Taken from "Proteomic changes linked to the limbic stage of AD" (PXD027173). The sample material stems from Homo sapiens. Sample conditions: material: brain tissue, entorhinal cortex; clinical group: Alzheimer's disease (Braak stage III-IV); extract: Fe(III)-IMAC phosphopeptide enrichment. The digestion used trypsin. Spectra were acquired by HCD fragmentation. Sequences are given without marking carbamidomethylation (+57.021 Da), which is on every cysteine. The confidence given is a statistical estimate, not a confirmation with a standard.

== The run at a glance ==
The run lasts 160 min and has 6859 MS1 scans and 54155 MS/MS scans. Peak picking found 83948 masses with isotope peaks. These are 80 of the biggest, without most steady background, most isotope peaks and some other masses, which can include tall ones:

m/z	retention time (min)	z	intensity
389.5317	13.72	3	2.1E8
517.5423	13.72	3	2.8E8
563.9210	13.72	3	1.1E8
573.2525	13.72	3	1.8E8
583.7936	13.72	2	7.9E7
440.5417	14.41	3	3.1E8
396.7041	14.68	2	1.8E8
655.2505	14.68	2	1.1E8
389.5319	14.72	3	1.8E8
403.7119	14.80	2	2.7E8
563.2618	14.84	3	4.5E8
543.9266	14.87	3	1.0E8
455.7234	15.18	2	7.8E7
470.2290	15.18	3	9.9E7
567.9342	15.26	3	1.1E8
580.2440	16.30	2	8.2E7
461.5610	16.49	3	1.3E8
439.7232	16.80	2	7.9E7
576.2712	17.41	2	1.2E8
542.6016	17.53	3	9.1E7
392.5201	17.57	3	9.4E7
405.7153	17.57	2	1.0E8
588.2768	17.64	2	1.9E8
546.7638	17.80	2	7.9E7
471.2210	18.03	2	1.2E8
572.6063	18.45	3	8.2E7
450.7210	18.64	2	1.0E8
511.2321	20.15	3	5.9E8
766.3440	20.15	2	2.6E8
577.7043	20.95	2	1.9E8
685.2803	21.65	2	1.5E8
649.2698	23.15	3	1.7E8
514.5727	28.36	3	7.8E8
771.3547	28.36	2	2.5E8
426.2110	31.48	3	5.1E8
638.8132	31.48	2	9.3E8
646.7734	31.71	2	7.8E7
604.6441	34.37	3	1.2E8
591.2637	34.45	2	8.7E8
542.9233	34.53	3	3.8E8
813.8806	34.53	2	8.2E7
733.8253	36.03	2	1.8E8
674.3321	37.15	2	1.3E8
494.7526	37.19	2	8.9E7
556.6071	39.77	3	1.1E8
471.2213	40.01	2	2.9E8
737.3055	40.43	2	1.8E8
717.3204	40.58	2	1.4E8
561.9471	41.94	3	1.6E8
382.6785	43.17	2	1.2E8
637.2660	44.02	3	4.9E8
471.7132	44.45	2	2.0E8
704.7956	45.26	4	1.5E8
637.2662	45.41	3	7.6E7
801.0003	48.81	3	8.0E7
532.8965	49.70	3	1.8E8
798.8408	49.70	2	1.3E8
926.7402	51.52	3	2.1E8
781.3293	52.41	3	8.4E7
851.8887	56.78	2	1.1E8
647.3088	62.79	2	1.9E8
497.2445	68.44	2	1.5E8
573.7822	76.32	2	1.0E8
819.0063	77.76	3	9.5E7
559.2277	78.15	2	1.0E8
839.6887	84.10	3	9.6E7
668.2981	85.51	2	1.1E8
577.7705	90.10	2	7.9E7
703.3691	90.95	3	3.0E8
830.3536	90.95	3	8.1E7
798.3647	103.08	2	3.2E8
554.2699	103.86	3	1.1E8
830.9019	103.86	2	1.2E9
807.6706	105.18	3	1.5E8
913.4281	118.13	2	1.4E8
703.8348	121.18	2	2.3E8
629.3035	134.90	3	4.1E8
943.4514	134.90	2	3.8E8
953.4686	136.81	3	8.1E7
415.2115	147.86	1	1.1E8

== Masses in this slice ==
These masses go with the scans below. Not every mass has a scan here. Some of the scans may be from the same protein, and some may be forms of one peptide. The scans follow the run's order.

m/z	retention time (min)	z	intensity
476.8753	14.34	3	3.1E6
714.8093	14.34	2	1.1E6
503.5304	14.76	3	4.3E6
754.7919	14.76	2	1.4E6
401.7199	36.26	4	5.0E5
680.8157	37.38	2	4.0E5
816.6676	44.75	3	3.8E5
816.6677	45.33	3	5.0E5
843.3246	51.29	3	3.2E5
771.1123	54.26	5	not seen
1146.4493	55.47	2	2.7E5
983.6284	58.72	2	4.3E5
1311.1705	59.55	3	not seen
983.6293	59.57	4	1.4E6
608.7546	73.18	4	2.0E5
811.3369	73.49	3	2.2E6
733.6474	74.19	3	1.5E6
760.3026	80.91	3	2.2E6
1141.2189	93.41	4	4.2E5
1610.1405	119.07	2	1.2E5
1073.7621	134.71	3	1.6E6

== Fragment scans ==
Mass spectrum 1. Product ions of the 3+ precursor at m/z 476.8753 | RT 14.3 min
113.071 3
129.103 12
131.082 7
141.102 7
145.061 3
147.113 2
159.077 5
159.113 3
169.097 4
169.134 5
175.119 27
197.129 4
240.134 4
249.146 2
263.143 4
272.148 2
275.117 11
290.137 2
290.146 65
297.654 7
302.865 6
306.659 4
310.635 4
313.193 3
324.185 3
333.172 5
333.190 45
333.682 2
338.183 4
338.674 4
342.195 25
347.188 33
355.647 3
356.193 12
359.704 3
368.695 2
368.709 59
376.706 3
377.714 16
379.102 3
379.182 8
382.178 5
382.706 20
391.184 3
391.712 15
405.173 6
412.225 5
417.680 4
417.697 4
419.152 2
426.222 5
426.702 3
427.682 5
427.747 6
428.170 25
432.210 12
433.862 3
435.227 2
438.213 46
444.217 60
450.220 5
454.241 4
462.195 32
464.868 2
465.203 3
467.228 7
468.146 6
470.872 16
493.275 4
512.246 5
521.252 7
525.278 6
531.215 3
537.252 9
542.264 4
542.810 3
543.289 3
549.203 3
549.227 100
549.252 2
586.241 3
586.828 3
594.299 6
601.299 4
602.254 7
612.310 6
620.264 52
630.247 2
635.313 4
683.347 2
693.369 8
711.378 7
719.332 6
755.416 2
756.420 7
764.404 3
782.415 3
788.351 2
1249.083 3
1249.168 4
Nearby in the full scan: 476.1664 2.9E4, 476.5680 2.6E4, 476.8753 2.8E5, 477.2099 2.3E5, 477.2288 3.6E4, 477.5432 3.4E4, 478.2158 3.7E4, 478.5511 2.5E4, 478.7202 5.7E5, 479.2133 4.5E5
Putative peptide: EKRES(+79.97)VASGDDR, probability 0.99
Fragment assignments:
| m/z | ion |
|---|---|
| 131.082 | internal-AS-28 |
| 145.061 | internal-SG |
| 159.077 | internal-AS |
| 175.119 | y1 |
| 240.134 | b2-18 |
| 263.143 | b4-18^2+ |
| 272.148 | b4^2+ |
| 275.117 | y5^2+ |
| 290.146 | y2 |
| 306.659 | b5-98^2+ |
| 310.635 | y6^2+ |
| 355.647 | b5^2+ |
| 356.193 | b6-98^2+ |
| 391.712 | b7-98^2+ |
| 405.173 | y3 |
| 433.862 | y11^3+ |
| 435.227 | b8-98^2+ |
| 444.217 | parent-98^3+ |
| 462.195 | y4 |
| 470.872 | parent-18^3+ |
| 521.252 | b10-98^2+ |
| 525.278 | b4-18 |
| 531.215 | y5-18 |
| 537.252 | y10-98^2+ |
| 543.289 | b4 |
| 549.227 | y5 |
| 586.241 | y10^2+ |
| 601.299 | y11-98^2+ |
| 602.254 | y6-18 |
| 612.310 | b5-98 |
| 620.264 | y6 |
| 711.378 | b6-98 |
| 719.332 | y7 |
| 782.415 | b7-98 |
| 788.351 | y8-98 |

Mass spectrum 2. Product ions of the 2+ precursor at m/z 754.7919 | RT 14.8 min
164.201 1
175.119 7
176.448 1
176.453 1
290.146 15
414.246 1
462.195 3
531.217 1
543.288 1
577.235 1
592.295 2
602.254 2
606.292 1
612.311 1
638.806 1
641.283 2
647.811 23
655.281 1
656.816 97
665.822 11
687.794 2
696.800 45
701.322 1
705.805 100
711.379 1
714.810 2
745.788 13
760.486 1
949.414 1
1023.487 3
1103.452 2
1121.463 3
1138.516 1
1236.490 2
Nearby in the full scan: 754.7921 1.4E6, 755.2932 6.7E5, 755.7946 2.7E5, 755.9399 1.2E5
Relative to scan 1, this peptide measures about 79.97 Da heavier. The peaks in common include that scan's b4, y1, y2 and y4.
Putative peptide: EKRES(+79.97)VAS(+79.97)GDDR, probability 0.99
Fragment assignments:
| m/z | ion |
|---|---|
| 175.119 | y1 |
| 290.146 | y2 |
| 414.246 | b3 |
| 462.195 | y4 |
| 531.217 | y5-98 |
| 543.288 | b4 |
| 577.235 | y10-98^2+ |
| 602.254 | y6-98 |
| 612.311 | b5-98 |
| 641.283 | y11-98^2+ |
| 701.322 | y7-98 |
| 705.805 | parent-98^2+ |
| 711.379 | b6-98 |
| 745.788 | parent-18^2+ |
| 949.414 | b8-98 |
| 1121.463 | b10-98 |
| 1236.490 | b11-98 |

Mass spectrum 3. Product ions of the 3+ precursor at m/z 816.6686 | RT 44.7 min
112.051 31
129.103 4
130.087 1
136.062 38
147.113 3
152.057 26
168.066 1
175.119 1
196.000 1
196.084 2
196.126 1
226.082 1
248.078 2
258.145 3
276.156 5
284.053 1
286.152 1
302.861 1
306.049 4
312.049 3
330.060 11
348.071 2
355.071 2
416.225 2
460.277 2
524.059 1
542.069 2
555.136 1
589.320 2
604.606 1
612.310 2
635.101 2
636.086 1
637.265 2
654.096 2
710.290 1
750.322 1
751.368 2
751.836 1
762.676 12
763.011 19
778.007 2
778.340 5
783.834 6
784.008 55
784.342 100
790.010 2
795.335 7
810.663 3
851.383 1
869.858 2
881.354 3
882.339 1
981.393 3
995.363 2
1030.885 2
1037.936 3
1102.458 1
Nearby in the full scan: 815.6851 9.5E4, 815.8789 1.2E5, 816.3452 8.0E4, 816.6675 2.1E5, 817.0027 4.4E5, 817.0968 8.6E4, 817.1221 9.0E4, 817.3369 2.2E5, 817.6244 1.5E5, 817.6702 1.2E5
Putative peptide: RES(+79.97)VASGDDRAEEDM(+15.99)DEAIEK, probability 0.55; alternatively RESVAS(+79.97)GDDRAEEDM(+15.99)DEAIEK, probability 0.35
Fragment assignments (best match):
| m/z | ion |
|---|---|
| 129.103 | y1-18 |
| 130.087 | y1-17 |
| 147.113 | y1 |
| 258.145 | y2-18 |
| 276.156 | y2 |
| 286.152 | b2 |
| 460.277 | y4 |
| 589.320 | y5 |
| 612.310 | b6-98 |
| 710.290 | b6 |
| 750.322 | b14-98^2+ |
| 751.836 | y13-64^2+ |
| 783.834 | y13^2+ |
| 784.008 | parent-98^3+ |
| 784.342 | parent-98^3+ iso1 |
| 795.335 | parent-64^3+ |
| 810.663 | parent-18^3+ |
| 851.383 | y7 |
| 869.858 | y15^2+ |
| 881.354 | b16-98^2+ |
| 882.339 | b8 |
| 981.393 | b18-98^2+ |
| 1037.936 | b19-98^2+ |
| 1102.458 | b20-98^2+ |

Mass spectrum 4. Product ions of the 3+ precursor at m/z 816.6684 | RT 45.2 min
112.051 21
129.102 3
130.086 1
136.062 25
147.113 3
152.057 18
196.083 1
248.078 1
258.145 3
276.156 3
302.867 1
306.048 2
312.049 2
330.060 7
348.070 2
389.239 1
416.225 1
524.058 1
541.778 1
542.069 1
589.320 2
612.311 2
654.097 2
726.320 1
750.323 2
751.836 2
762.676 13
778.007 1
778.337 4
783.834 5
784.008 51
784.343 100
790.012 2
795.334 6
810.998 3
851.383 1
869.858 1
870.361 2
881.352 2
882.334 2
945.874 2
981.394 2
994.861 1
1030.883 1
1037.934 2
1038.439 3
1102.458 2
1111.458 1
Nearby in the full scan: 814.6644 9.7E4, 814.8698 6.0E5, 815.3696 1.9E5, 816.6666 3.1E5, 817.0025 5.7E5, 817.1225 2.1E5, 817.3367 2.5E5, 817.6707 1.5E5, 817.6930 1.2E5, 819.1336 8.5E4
Putative peptide: RESVAS(+79.97)GDDRAEEDM(+15.99)DEAIEK, probability 0.50; alternatively RES(+79.97)VASGDDRAEEDM(+15.99)DEAIEK, probability 0.40
Fragment assignments (best match):
| m/z | ion |
|---|---|
| 129.102 | y1-18 |
| 130.086 | y1-17 |
| 147.113 | y1 |
| 258.145 | y2-18 |
| 276.156 | y2 |
| 389.239 | y3 |
| 589.320 | y5 |
| 612.311 | b6-98 |
| 726.320 | y12^2+ |
| 750.323 | b14-98^2+ |
| 751.836 | y13-64^2+ |
| 783.834 | y13^2+ |
| 784.008 | parent-98^3+ |
| 784.343 | parent-98^3+ iso1 |
| 795.334 | parent-64^3+ |
| 810.998 | parent-17^3+ |
| 851.383 | y7 |
| 869.858 | y15^2+ |
| 870.361 | y15^2+ iso1 |
| 881.352 | b16-98^2+ |
| 882.334 | b8 |
| 945.874 | b17-98^2+ |
| 981.394 | b18-98^2+ |
| 994.861 | b17^2+ |
| 1037.934 | b19-98^2+ |
| 1038.439 | b19-98^2+ iso1 |
| 1102.458 | b20-98^2+ |

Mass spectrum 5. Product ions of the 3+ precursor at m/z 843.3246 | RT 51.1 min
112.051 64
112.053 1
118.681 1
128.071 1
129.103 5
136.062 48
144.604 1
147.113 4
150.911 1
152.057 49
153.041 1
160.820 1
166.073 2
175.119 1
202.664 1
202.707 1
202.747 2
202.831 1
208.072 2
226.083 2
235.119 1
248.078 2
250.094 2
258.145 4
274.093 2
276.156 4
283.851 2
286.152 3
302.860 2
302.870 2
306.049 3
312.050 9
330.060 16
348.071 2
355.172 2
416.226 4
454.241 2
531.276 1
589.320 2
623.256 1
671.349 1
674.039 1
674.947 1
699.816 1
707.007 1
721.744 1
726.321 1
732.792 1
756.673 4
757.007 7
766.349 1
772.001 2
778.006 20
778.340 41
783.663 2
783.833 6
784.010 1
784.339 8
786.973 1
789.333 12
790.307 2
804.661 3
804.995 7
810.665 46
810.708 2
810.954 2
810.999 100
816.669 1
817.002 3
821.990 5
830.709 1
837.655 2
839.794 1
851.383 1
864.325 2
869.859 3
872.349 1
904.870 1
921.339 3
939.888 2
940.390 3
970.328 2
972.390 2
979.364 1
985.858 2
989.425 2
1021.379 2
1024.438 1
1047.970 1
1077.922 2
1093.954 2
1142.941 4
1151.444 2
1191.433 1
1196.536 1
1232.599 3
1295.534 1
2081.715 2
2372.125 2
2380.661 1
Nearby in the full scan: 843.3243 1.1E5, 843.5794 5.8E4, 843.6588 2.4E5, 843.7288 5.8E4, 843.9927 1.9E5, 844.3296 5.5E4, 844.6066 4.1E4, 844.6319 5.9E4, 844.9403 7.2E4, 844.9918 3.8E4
Putative peptide: RES(+79.97)VAS(+79.97)GDDRAEEDM(+15.99)DEAIEK, probability 0.99
Fragment assignments:
| m/z | ion |
|---|---|
| 129.103 | y1-18 |
| 147.113 | y1 |
| 258.145 | y2-18 |
| 276.156 | y2 |
| 286.152 | b2 |
| 355.172 | b3-98 |
| 454.241 | b4-98 |
| 589.320 | y5 |
| 623.256 | b5 |
| 726.321 | y12^2+ |
| 732.792 | b13-98^2+ |
| 783.833 | y13^2+ |
| 784.339 | y13^2+ iso1 |
| 790.307 | b14-98^2+ |
| 810.665 | parent-98^3+ |
| 810.999 | parent-98^3+ iso1 |
| 821.990 | parent-64^3+ |
| 837.655 | parent-17^3+ |
| 851.383 | y7 |
| 864.325 | b8-98 |
| 869.859 | y15^2+ |
| 921.339 | b16-98^2+ |
| 939.888 | y17-98^2+ |
| 940.390 | y17-98^2+ iso1 |
| 970.328 | b16^2+ |
| 985.858 | b17-98^2+ |
| 989.425 | y18-98^2+ |
| 1021.379 | b18-98^2+ |
| 1077.922 | b19-98^2+ |
| 1191.433 | b20^2+ |
| 1295.534 | y11 |

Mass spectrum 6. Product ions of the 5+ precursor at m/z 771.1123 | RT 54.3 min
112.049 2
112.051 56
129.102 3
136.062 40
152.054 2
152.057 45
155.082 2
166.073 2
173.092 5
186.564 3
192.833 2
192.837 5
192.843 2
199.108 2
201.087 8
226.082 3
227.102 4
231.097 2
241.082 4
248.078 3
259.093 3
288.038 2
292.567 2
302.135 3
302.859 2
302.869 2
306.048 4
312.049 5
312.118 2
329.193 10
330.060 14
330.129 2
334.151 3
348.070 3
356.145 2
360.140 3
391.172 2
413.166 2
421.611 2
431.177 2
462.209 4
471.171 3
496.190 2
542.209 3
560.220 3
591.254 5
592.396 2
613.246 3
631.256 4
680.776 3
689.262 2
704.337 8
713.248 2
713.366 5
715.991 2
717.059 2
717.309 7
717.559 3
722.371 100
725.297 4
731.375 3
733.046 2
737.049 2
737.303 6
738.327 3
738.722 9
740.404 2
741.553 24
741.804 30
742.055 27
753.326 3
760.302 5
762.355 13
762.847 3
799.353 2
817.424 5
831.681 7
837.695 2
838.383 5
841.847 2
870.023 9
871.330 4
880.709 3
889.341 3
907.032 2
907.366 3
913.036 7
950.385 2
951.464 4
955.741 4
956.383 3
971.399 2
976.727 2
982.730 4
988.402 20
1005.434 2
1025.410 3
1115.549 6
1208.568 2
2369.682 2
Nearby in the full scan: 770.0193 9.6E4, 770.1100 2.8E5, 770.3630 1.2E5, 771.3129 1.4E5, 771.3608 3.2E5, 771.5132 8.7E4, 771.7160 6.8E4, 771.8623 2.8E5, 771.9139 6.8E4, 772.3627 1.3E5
Putative peptide: AETEEAEEPEEDGEEHVCVSASKHS(+79.97)PTEDEESAK, probability 0.50; alternatively AETEEAEEPEEDGEEHVCVSAS(+79.97)KHSPTEDEESAK, probability 0.20; alternatively AETEEAEEPEEDGEEHVCVS(+79.97)ASKHSPTEDEESAK, probability 0.15
Fragment assignments (best match):
| m/z | ion |
|---|---|
| 129.102 | y1-18 |
| 173.092 | a2 |
| 201.087 | b2 |
| 302.135 | b3 |
| 413.166 | b4-18 |
| 431.177 | b4 |
| 542.209 | b5-18 |
| 560.220 | b5 |
| 613.246 | b6-18 |
| 631.256 | b6 |
| 760.302 | b7 |
| 831.681 | y22^3+ |
| 841.847 | y15^2+ |
| 870.023 | y23^3+ |
| 871.330 | b8-18 |
| 889.341 | b8 |
| 913.036 | y24^3+ |
| 971.399 | y17^2+ |
| 988.402 | y26^3+ |
| 1005.434 | y9 |

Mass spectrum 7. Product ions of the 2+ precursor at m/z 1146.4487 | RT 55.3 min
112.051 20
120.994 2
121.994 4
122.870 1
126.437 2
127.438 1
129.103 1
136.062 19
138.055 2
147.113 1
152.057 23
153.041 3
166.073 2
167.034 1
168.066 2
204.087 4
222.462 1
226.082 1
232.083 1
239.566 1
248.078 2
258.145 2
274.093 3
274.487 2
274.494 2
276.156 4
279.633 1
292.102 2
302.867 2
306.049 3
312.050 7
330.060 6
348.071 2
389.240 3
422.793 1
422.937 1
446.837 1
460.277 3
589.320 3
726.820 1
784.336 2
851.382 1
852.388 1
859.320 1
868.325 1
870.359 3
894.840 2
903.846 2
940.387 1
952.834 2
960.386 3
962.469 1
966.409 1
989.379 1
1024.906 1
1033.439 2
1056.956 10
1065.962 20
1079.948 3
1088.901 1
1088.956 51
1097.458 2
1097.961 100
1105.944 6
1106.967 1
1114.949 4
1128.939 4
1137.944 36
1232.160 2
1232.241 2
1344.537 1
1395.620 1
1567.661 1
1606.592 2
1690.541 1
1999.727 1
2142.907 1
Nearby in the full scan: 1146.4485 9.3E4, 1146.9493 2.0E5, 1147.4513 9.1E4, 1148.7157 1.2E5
Compared with scan 5, the neutral mass is about 236.07 Da lighter. Recurring here: scan 5's y1, y2, y5 and y7.
Putative peptide: ES(+79.97)VASGDDRAEEDM(+15.99)DEAIEK, probability 0.55; alternatively ESVAS(+79.97)GDDRAEEDM(+15.99)DEAIEK, probability 0.35
Fragment assignments (best match):
| m/z | ion |
|---|---|
| 129.103 | y1-18 |
| 147.113 | y1 |
| 258.145 | y2-18 |
| 276.156 | y2 |
| 389.240 | y3 |
| 460.277 | y4 |
| 589.320 | y5 |
| 851.382 | y7 |
| 940.387 | y17-17^2+ |
| 966.409 | y8 |
| 1097.458 | parent-98^2+ |
| 1137.944 | parent-17^2+ |
| 1999.727 | b18-17 |

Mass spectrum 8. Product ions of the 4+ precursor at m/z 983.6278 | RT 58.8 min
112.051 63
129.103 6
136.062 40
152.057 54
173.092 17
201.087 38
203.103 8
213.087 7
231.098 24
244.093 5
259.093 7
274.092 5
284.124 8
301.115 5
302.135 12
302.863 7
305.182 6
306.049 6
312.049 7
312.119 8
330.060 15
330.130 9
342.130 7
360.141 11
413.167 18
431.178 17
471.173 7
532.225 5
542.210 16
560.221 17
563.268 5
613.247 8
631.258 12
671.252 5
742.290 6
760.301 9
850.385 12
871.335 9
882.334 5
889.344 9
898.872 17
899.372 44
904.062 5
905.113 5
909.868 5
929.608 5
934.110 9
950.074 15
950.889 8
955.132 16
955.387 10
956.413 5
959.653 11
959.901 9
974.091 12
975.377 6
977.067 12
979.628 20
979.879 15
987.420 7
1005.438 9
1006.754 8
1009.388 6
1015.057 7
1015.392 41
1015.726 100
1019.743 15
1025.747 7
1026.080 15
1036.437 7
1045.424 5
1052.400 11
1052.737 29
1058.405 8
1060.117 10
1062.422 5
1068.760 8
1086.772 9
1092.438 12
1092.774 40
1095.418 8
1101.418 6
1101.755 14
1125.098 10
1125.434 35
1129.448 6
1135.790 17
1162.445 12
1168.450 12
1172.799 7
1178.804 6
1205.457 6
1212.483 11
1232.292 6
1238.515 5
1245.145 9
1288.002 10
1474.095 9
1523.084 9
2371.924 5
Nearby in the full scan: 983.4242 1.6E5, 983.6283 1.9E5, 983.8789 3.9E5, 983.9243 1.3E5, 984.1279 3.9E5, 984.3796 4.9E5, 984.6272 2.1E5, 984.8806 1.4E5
Putative peptide: AETEEAEEPEEDGEEHVCVSAS(+79.97)KHS(+79.97)PTEDEESAK, probability 0.40; alternatively AETEEAEEPEEDGEEHVCVS(+79.97)ASKHS(+79.97)PTEDEESAK, probability 0.30; alternatively AETEEAEEPEEDGEEHVCVS(+79.97)AS(+79.97)KHSPTEDEESAK, probability 0.15
Fragment assignments (best match):
| m/z | ion |
|---|---|
| 129.103 | y1-18 |
| 173.092 | a2 |
| 201.087 | b2 |
| 284.124 | b3-18 |
| 302.135 | b3 |
| 305.182 | y3 |
| 413.167 | b4-18 |
| 431.178 | b4 |
| 532.225 | a5 |
| 542.210 | b5-18 |
| 560.221 | b5 |
| 563.268 | y5 |
| 613.247 | b6-18 |
| 631.258 | b6 |
| 742.290 | b7-18 |
| 760.301 | b7 |
| 871.335 | b8-18 |
| 889.344 | b8 |
| 987.420 | y9-18 |
| 1005.438 | y9 |
| 1015.057 | y26^3+ |
| 1052.400 | y18-17^2+ |
| 1129.448 | y19^2+ |

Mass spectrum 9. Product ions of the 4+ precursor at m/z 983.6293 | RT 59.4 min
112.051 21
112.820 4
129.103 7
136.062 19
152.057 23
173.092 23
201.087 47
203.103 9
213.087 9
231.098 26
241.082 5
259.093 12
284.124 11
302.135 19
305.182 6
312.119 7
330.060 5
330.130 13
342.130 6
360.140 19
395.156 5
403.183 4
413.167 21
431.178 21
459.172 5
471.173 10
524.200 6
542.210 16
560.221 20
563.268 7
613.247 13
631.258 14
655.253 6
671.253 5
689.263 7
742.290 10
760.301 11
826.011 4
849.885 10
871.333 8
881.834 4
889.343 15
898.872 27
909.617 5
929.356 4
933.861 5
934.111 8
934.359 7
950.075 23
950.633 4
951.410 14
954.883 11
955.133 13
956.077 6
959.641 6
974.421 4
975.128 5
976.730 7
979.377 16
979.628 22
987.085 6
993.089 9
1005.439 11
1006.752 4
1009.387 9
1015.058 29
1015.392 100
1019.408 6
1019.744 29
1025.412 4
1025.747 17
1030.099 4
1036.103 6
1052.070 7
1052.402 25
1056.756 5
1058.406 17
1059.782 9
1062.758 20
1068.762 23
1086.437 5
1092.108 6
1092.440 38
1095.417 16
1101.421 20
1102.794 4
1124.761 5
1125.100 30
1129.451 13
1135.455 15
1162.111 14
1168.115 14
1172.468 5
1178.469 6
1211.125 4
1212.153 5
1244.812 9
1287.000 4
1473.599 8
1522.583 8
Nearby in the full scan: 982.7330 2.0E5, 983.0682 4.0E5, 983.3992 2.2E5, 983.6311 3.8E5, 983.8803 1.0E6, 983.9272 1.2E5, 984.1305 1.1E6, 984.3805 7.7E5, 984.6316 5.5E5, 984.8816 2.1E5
Putative peptide: AETEEAEEPEEDGEEHVCVSAS(+79.97)KHS(+79.97)PTEDEESAK, probability 0.50; alternatively AETEEAEEPEEDGEEHVCVS(+79.97)ASKHS(+79.97)PTEDEESAK, probability 0.35
Fragment assignments (best match):
| m/z | ion |
|---|---|
| 129.103 | y1-18 |
| 173.092 | a2 |
| 201.087 | b2 |
| 284.124 | b3-18 |
| 302.135 | b3 |
| 305.182 | y3 |
| 312.119 | internal-EEA-18 |
| 330.130 | internal-EEA |
| 342.130 | internal-ETE-18 |
| 360.140 | internal-ETE |
| 403.183 | a4 |
| 413.167 | b4-18 |
| 431.178 | b4 |
| 459.172 | internal-EEAE |
| 471.173 | internal-PEED |
| 542.210 | b5-18 |
| 560.221 | b5 |
| 563.268 | y5 |
| 613.247 | b6-18 |
| 631.258 | b6 |
| 655.253 | y11^2+ |
| 742.290 | b7-18 |
| 760.301 | b7 |
| 871.333 | b8-18 |
| 881.834 | y15^2+ |
| 889.343 | b8 |
| 979.377 | parent-17^4+ |
| 979.628 | parent-17^4+ iso1 |
| 1005.439 | y9 |
| 1015.058 | y26^3+ |
| 1015.392 | y26^3+ iso1 |
| 1052.402 | y18-17^2+ |
| 1124.761 | y29^3+ |
| 1129.451 | y19^2+ |
| 1287.000 | y22^2+ |

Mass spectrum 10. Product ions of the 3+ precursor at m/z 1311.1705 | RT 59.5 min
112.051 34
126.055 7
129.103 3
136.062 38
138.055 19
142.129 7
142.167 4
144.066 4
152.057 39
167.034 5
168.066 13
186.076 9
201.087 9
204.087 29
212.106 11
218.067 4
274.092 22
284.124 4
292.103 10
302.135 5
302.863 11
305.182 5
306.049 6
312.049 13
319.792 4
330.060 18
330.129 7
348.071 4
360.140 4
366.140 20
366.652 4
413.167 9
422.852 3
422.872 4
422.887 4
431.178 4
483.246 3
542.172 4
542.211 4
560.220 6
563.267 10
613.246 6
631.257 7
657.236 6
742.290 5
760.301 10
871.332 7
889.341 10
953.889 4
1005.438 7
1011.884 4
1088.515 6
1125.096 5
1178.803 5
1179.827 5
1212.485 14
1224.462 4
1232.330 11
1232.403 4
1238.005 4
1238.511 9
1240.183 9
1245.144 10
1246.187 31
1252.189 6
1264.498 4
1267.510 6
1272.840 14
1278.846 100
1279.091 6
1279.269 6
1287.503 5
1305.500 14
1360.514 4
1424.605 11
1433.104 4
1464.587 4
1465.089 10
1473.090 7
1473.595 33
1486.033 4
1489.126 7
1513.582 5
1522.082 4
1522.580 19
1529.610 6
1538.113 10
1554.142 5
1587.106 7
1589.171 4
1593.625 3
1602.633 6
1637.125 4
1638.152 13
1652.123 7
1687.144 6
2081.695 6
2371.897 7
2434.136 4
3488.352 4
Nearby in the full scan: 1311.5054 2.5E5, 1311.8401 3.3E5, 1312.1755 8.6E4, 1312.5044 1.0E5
Putative peptide: AETEEAEEPEEDGEEHVCVSAS(+79.97)KHS(+79.97)PTEDEESAK, probability 0.45; alternatively AETEEAEEPEEDGEEHVCVS(+79.97)ASKHS(+79.97)PTEDEESAK, probability 0.40; alternatively AETEEAEEPEEDGEEHVCVS(+79.97)AS(+79.97)KHSPTEDEESAK, probability 0.05
Fragment assignments (best match):
| m/z | ion |
|---|---|
| 129.103 | y1-18 |
| 201.087 | b2 |
| 284.124 | b3-18 |
| 302.135 | b3 |
| 305.182 | y3 |
| 413.167 | b4-18 |
| 431.178 | b4 |
| 542.211 | b5-18 |
| 560.220 | b5 |
| 563.267 | y5 |
| 613.246 | b6-18 |
| 631.257 | b6 |
| 742.290 | b7-18 |
| 760.301 | b7 |
| 871.332 | b8-18 |
| 889.341 | b8 |
| 1005.438 | y9 |
| 1238.005 | y22-98^2+ |
| 1238.511 | y22-98^2+ iso1 |
| 1305.500 | parent-17^3+ |
| 1473.090 | y26-98^2+ |
| 1513.582 | y26-17^2+ |
| 1522.082 | y26^2+ |

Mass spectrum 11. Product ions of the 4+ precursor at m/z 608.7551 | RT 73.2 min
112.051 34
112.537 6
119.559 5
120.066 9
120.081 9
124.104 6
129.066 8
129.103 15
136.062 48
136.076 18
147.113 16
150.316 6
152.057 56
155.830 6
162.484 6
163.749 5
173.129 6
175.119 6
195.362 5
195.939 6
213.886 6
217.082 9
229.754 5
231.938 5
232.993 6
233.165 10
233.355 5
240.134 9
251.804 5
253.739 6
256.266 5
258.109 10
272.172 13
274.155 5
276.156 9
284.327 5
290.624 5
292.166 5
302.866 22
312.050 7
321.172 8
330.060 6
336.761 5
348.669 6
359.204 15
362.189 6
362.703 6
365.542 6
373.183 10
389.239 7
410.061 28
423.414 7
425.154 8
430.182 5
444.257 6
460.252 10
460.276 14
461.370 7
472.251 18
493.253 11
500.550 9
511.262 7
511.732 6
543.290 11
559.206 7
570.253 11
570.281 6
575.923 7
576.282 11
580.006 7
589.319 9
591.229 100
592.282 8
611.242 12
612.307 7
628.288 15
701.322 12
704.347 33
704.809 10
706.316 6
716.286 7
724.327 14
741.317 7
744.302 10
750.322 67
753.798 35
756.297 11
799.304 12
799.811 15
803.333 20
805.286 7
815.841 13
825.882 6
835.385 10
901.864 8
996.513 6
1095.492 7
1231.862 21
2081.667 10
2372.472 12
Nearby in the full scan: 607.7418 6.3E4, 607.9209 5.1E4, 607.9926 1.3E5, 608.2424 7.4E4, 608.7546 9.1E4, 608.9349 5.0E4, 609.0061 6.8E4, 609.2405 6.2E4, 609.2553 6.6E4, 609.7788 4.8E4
Against scan 5, this peptide measures about 95.96 Da lighter. Shared peaks include scan 5's y1, y2 and y5.
Putative peptide: RESVAS(+79.97)GDDRAEEDMDEAIEK, probability 0.99
Fragment assignments:
| m/z | ion |
|---|---|
| 129.103 | y1-18 |
| 147.113 | y1 |
| 276.156 | y2 |
| 373.183 | b3 |
| 389.239 | y3 |
| 444.257 | a4 |
| 460.276 | y4 |
| 472.251 | b4 |
| 543.290 | b5 |
| 589.319 | y5 |
| 612.307 | b6-98 |
| 628.288 | b12-98^2+ |
| 704.347 | y6 |
| 716.286 | y19^3+ |
| 750.322 | b14-98^2+ |
| 799.304 | b14^2+ |
| 799.811 | b14^2+ iso1 |
| 815.841 | b15-98^2+ |
| 835.385 | y7 |

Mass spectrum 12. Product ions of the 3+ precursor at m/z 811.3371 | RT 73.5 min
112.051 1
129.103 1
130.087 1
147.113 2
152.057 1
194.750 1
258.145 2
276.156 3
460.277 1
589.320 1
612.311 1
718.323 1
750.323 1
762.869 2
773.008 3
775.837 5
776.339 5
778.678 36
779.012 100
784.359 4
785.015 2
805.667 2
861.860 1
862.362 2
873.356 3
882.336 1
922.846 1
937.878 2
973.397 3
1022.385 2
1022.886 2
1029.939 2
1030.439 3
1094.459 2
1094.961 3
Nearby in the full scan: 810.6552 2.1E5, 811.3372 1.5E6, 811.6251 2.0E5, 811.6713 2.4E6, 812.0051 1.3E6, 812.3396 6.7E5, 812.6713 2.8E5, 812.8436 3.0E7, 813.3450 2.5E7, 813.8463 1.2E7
Putative peptide: RESVAS(+79.97)GDDRAEEDMDEAIEK, probability 0.50; alternatively RES(+79.97)VASGDDRAEEDMDEAIEK, probability 0.40
Fragment assignments (best match):
| m/z | ion |
|---|---|
| 129.103 | y1-18 |
| 130.087 | y1-17 |
| 147.113 | y1 |
| 258.145 | y2-18 |
| 276.156 | y2 |
| 460.277 | y4 |
| 589.320 | y5 |
| 612.311 | b6-98 |
| 718.323 | y12^2+ |
| 750.323 | b14-98^2+ |
| 775.837 | y13^2+ |
| 776.339 | y13^2+ iso1 |
| 778.678 | parent-98^3+ |
| 784.359 | b8-98 |
| 805.667 | parent-17^3+ |
| 861.860 | y15^2+ |
| 862.362 | y15^2+ iso1 |
| 873.356 | b16-98^2+ |
| 882.336 | b8 |
| 937.878 | b17-98^2+ |
| 973.397 | b18-98^2+ |
| 1022.385 | b18^2+ |
| 1022.886 | b18^2+ iso1 |
| 1029.939 | b19-98^2+ |
| 1030.439 | b19-98^2+ iso1 |
| 1094.459 | b20-98^2+ |
| 1094.961 | b20-98^2+ iso1 |

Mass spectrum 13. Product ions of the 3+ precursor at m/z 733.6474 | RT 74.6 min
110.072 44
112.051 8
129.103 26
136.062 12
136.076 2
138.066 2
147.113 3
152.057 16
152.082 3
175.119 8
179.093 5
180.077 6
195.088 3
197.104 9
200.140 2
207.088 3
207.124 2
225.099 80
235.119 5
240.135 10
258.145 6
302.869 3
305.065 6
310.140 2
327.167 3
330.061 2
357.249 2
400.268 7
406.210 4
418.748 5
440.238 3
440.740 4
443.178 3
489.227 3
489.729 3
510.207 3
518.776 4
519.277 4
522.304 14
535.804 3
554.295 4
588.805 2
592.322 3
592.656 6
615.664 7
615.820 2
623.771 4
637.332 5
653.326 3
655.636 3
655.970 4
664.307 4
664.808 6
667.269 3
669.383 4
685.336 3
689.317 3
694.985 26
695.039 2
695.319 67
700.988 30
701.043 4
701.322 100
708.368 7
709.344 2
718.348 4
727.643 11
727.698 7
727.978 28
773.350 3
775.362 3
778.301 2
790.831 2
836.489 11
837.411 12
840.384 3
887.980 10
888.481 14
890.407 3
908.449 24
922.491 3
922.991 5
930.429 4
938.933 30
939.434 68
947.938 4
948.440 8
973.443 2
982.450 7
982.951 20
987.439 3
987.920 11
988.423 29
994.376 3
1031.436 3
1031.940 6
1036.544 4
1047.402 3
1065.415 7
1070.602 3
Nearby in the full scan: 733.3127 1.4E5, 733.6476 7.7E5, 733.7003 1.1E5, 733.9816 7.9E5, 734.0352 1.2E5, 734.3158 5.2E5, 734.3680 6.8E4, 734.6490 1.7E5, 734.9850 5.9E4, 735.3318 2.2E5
Putative peptide: HSPTEDEES(+79.97)AKAEADAYIR, probability 0.99
Fragment assignments:
| m/z | ion |
|---|---|
| 110.072 | immonium H |
| 136.076 | immonium Y |
| 175.119 | y1 |
| 197.104 | a2 |
| 207.088 | b2-18 |
| 225.099 | b2 |
| 443.178 | internal-PTED |
| 518.776 | y9^2+ |
| 519.277 | y9^2+ iso1 |
| 522.304 | y4 |
| 554.295 | y10^2+ |
| 588.805 | y11-98^2+ |
| 637.332 | y5 |
| 653.326 | y12-98^2+ |
| 667.269 | b6 |
| 700.988 | parent-98^3+ |
| 708.368 | y6 |
| 727.643 | parent-18^3+ |
| 727.978 | parent-17^3+ |
| 775.362 | y14-98^2+ |
| 778.301 | b7-18 |
| 837.411 | y7 |
| 890.407 | y16-98^2+ |
| 908.449 | y8 |
| 938.933 | y17-98^2+ |
| 982.450 | y18-98^2+ |
| 987.920 | y17^2+ |
| 994.376 | b9-98 |
| 1031.436 | y18^2+ |
| 1031.940 | y18^2+ iso1 |
| 1036.544 | y9 |
| 1065.415 | b10-98 |

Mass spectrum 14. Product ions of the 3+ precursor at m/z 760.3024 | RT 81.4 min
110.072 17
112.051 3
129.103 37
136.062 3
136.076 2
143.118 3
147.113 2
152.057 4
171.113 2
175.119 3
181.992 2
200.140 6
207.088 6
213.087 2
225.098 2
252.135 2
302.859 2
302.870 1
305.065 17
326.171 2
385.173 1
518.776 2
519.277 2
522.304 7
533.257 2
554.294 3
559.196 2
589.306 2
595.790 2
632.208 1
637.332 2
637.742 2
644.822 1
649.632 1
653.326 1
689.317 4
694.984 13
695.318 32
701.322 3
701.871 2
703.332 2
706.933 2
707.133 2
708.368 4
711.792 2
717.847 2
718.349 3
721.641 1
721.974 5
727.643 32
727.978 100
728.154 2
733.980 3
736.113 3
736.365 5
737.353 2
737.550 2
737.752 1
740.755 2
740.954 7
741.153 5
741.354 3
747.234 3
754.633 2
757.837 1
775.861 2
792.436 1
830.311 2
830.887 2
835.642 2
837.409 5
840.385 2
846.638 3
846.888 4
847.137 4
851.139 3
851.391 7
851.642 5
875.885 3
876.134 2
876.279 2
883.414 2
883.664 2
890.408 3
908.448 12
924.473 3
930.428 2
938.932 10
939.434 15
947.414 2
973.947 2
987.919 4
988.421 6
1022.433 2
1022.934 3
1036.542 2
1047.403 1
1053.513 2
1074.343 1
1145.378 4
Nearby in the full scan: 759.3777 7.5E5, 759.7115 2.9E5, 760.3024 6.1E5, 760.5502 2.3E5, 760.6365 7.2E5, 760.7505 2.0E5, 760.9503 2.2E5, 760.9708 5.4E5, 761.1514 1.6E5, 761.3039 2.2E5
Compared with scan 13, the neutral mass is about 79.97 Da heavier. Shared peaks include that scan's y5, y6, y7, y8, y9, y9^2+, y10^2+ and y17^2+. Shifted by that mass: that scan's b2 to 305.065, b6 to 747.234.
Putative peptide: HS(+79.97)PTEDEES(+79.97)AKAEADAYIR, probability 0.99
Fragment assignments:
| m/z | ion |
|---|---|
| 110.072 | immonium H |
| 136.076 | immonium Y |
| 175.119 | y1 |
| 207.088 | b2-98 |
| 305.065 | b2 |
| 518.776 | y9^2+ |
| 519.277 | y9^2+ iso1 |
| 522.304 | y4 |
| 554.294 | y10^2+ |
| 632.208 | b5 |
| 637.332 | y5 |
| 653.326 | y12-98^2+ |
| 708.368 | y6 |
| 717.847 | y13-98^2+ |
| 718.349 | y13-98^2+ iso1 |
| 727.643 | parent-98^3+ |
| 747.234 | b6 |
| 754.633 | parent-17^3+ |
| 757.837 | y13-18^2+ |
| 830.311 | b15-98^2+ |
| 837.409 | y7 |
| 876.279 | b7 |
| 890.408 | y16-98^2+ |
| 908.448 | y8 |
| 938.932 | y17-98^2+ |
| 939.434 | y17-98^2+ iso1 |
| 987.919 | y17^2+ |
| 988.421 | y17^2+ iso1 |
| 1022.433 | y18-98^2+ |
| 1022.934 | y18-98^2+ iso1 |
| 1036.542 | y9 |
| 1074.343 | b9-98 |
| 1145.378 | b10-98 |

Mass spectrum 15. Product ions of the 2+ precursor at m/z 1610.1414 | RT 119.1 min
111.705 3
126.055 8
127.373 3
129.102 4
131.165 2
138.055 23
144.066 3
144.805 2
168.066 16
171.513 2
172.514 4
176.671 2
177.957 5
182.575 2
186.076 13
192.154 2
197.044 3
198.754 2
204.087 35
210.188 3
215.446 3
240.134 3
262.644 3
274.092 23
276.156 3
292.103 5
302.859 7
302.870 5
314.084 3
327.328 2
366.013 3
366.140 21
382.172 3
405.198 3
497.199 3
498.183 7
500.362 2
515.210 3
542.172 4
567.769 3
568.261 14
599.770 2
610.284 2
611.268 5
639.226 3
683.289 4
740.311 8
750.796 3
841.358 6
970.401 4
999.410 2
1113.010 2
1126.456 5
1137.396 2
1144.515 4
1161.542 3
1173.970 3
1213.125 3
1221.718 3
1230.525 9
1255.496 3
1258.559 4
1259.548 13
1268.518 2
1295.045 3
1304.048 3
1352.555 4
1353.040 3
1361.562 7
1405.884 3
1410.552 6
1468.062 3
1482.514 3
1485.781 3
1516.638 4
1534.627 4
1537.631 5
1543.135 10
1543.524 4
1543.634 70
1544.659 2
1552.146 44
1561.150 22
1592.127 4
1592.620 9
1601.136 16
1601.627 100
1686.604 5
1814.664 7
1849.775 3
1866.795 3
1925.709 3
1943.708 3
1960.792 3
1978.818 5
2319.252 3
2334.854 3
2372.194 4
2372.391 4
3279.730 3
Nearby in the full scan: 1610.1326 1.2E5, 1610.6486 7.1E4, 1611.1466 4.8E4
Putative peptide: QGVDDIEKFEDEGAGFEESS(+79.97)ETGDYEEK, probability 0.95; alternatively QGVDDIEKFEDEGAGFEES(+79.97)SETGDYEEK, probability 0.05
Fragment assignments (best match):
| m/z | ion |
|---|---|
| 129.102 | y1-18 |
| 276.156 | y2 |
| 382.172 | b4-18 |
| 405.198 | y3 |
| 497.199 | b5-18 |
| 498.183 | b5-17 |
| 515.210 | b5 |
| 568.261 | y4 |
| 610.284 | b6-18 |
| 611.268 | b6-17 |
| 683.289 | y5 |
| 740.311 | y6 |
| 841.358 | y7 |
| 970.401 | y8 |
| 1126.456 | y10-98 |
| 1137.396 | y9 |
| 1144.515 | b10-17 |
| 1161.542 | b10 |
| 1255.496 | y11-98 |
| 1258.559 | b11-18 |
| 1259.548 | b11-17 |
| 1304.048 | y23-98^2+ |
| 1353.040 | y23^2+ |
| 1361.562 | y24-98^2+ |
| 1410.552 | y24^2+ |
| 1468.062 | y25^2+ |
| 1482.514 | y12 |
| 1516.638 | b14-17 |
| 1561.150 | parent-98^2+ |
| 1601.136 | parent-18^2+ |
| 1601.627 | parent-17^2+ |
| 1686.604 | y14 |
| 1814.664 | y16 |
| 1849.775 | b17-17 |
| 1866.795 | b17 |
| 1925.709 | y17-18 |
| 1943.708 | y17 |
| 1978.818 | b18-17 |
| 2334.854 | y20 |

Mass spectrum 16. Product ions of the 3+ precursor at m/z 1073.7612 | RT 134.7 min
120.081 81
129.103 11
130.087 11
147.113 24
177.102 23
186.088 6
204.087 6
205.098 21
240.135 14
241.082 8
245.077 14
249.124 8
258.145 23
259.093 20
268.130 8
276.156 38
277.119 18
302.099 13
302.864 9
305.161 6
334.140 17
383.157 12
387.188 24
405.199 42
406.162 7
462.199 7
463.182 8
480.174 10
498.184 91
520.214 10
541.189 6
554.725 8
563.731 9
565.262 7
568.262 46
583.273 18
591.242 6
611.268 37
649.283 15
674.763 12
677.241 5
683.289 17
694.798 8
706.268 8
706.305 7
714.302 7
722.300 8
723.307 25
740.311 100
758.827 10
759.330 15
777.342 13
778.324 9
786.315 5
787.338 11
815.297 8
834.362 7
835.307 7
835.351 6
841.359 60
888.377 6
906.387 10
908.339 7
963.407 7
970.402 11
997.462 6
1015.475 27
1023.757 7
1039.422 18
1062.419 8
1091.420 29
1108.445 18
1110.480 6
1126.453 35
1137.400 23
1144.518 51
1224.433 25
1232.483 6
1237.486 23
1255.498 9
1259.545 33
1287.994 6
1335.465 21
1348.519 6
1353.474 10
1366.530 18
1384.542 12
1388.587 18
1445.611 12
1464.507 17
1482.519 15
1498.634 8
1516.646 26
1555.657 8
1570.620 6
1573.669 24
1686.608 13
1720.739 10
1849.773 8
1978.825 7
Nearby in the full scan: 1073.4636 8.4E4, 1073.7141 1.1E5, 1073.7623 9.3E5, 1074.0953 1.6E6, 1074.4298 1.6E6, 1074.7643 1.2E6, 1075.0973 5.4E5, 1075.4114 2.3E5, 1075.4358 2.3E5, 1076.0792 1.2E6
The same neutral mass as scan 15, in a different charge state, but 16 min later. Shared peaks include that scan's y4, y5, y6, y7, y8, y9, y12 and y14.
Putative peptide: QGVDDIEKFEDEGAGFEESS(+79.97)ETGDYEEK, probability 0.99
Fragment assignments:
| m/z | ion |
|---|---|
| 120.081 | immonium F |
| 129.103 | y1-18 |
| 130.087 | y1-17 |
| 147.113 | y1 |
| 177.102 | internal-GF-28 |
| 186.088 | b2 |
| 205.098 | internal-GF |
| 241.082 | internal-EE-18 |
| 245.077 | internal-ED |
| 249.124 | internal-FE-28 |
| 258.145 | y2-18 |
| 259.093 | internal-EE |
| 268.130 | b3-17 |
| 276.156 | y2 |
| 277.119 | internal-FE |
| 302.099 | internal-DEG |
| 334.140 | internal-GFE |
| 383.157 | b4-17 |
| 387.188 | y3-18 |
| 405.199 | y3 |
| 406.162 | internal-FEE |
| 463.182 | internal-GFEE |
| 498.184 | b5-17 |
| 520.214 | y9-98^2+ |
| 563.731 | y10-98^2+ |
| 568.262 | y4 |
| 611.268 | b6-17 |
| 677.241 | y11^2+ |
| 683.289 | y5 |
| 694.798 | b12-17^2+ |
| 722.300 | y6-18 |
| 723.307 | b13-17^2+ |
| 740.311 | y6 |
| 758.827 | b14-17^2+ |
| 759.330 | b14-17^2+ iso1 |
| 787.338 | b15-17^2+ |
| 815.297 | y13^2+ |
| 841.359 | y7 |
| 970.402 | y8 |
| 1015.475 | b9-17 |
| 1039.422 | y9-98 |
| 1126.453 | y10-98 |
| 1137.400 | y9 |
| 1144.518 | b10-17 |
| 1224.433 | y10 |
| 1255.498 | y11-98 |
| 1259.545 | b11-17 |
| 1287.994 | y22-17^2+ |
| 1335.465 | y11-18 |
| 1353.474 | y11 |
| 1384.542 | y12-98 |
| 1388.587 | b12-17 |
| 1445.611 | b13-17 |
| 1464.507 | y12-18 |
| 1482.519 | y12 |
| 1516.646 | b14-17 |
| 1573.669 | b15-17 |
| 1686.608 | y14 |
| 1720.739 | b16-17 |
| 1849.773 | b17-17 |
| 1978.825 | b18-17 |

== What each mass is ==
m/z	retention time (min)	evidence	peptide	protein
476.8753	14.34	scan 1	EKRES(+79.97)VASGDDR	MAP1B
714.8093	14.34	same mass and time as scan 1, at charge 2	EKRES(+79.97)VASGDDR	MAP1B
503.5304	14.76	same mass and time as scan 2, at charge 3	EKRES(+79.97)VAS(+79.97)GDDR	MAP1B
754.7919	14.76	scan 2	EKRES(+79.97)VAS(+79.97)GDDR	MAP1B
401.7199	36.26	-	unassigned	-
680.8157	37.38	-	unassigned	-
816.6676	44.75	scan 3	RES(+79.97)VASGDDRAEEDM(+15.99)DEAIEK (site uncertain)	MAP1B
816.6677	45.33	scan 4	RESVAS(+79.97)GDDRAEEDM(+15.99)DEAIEK (site uncertain)	MAP1B
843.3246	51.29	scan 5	RES(+79.97)VAS(+79.97)GDDRAEEDM(+15.99)DEAIEK	MAP1B
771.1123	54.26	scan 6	AETEEAEEPEEDGEEHVCVSASKHS(+79.97)PTEDEESAK (site uncertain)	MAP1B
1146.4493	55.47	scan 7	ES(+79.97)VASGDDRAEEDM(+15.99)DEAIEK (site uncertain)	MAP1B
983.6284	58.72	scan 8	AETEEAEEPEEDGEEHVCVSAS(+79.97)KHS(+79.97)PTEDEESAK (site uncertain)	MAP1B
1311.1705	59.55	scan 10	AETEEAEEPEEDGEEHVCVSAS(+79.97)KHS(+79.97)PTEDEESAK (site uncertain)	MAP1B
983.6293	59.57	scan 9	AETEEAEEPEEDGEEHVCVSAS(+79.97)KHS(+79.97)PTEDEESAK (site uncertain)	MAP1B
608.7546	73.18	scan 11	RESVAS(+79.97)GDDRAEEDMDEAIEK	MAP1B
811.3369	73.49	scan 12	RESVAS(+79.97)GDDRAEEDMDEAIEK (site uncertain)	MAP1B
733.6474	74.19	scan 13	HSPTEDEES(+79.97)AKAEADAYIR	MAP1B
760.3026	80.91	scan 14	HS(+79.97)PTEDEES(+79.97)AKAEADAYIR	MAP1B
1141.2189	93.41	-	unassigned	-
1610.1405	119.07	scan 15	QGVDDIEKFEDEGAGFEESS(+79.97)ETGDYEEK (site uncertain)	MAP1B
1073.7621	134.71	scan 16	QGVDDIEKFEDEGAGFEESS(+79.97)ETGDYEEK	MAP1B

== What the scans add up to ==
- Scans 1, 2, 3, 4, 5, 6, 7, 8, 9, 10, 11, 12, 13, 14, 15 and 16: 6 peptides of Microtubule-associated protein 1B (MAP1B, P46821). These scans cover residues 918-1010 of its 2468 residues.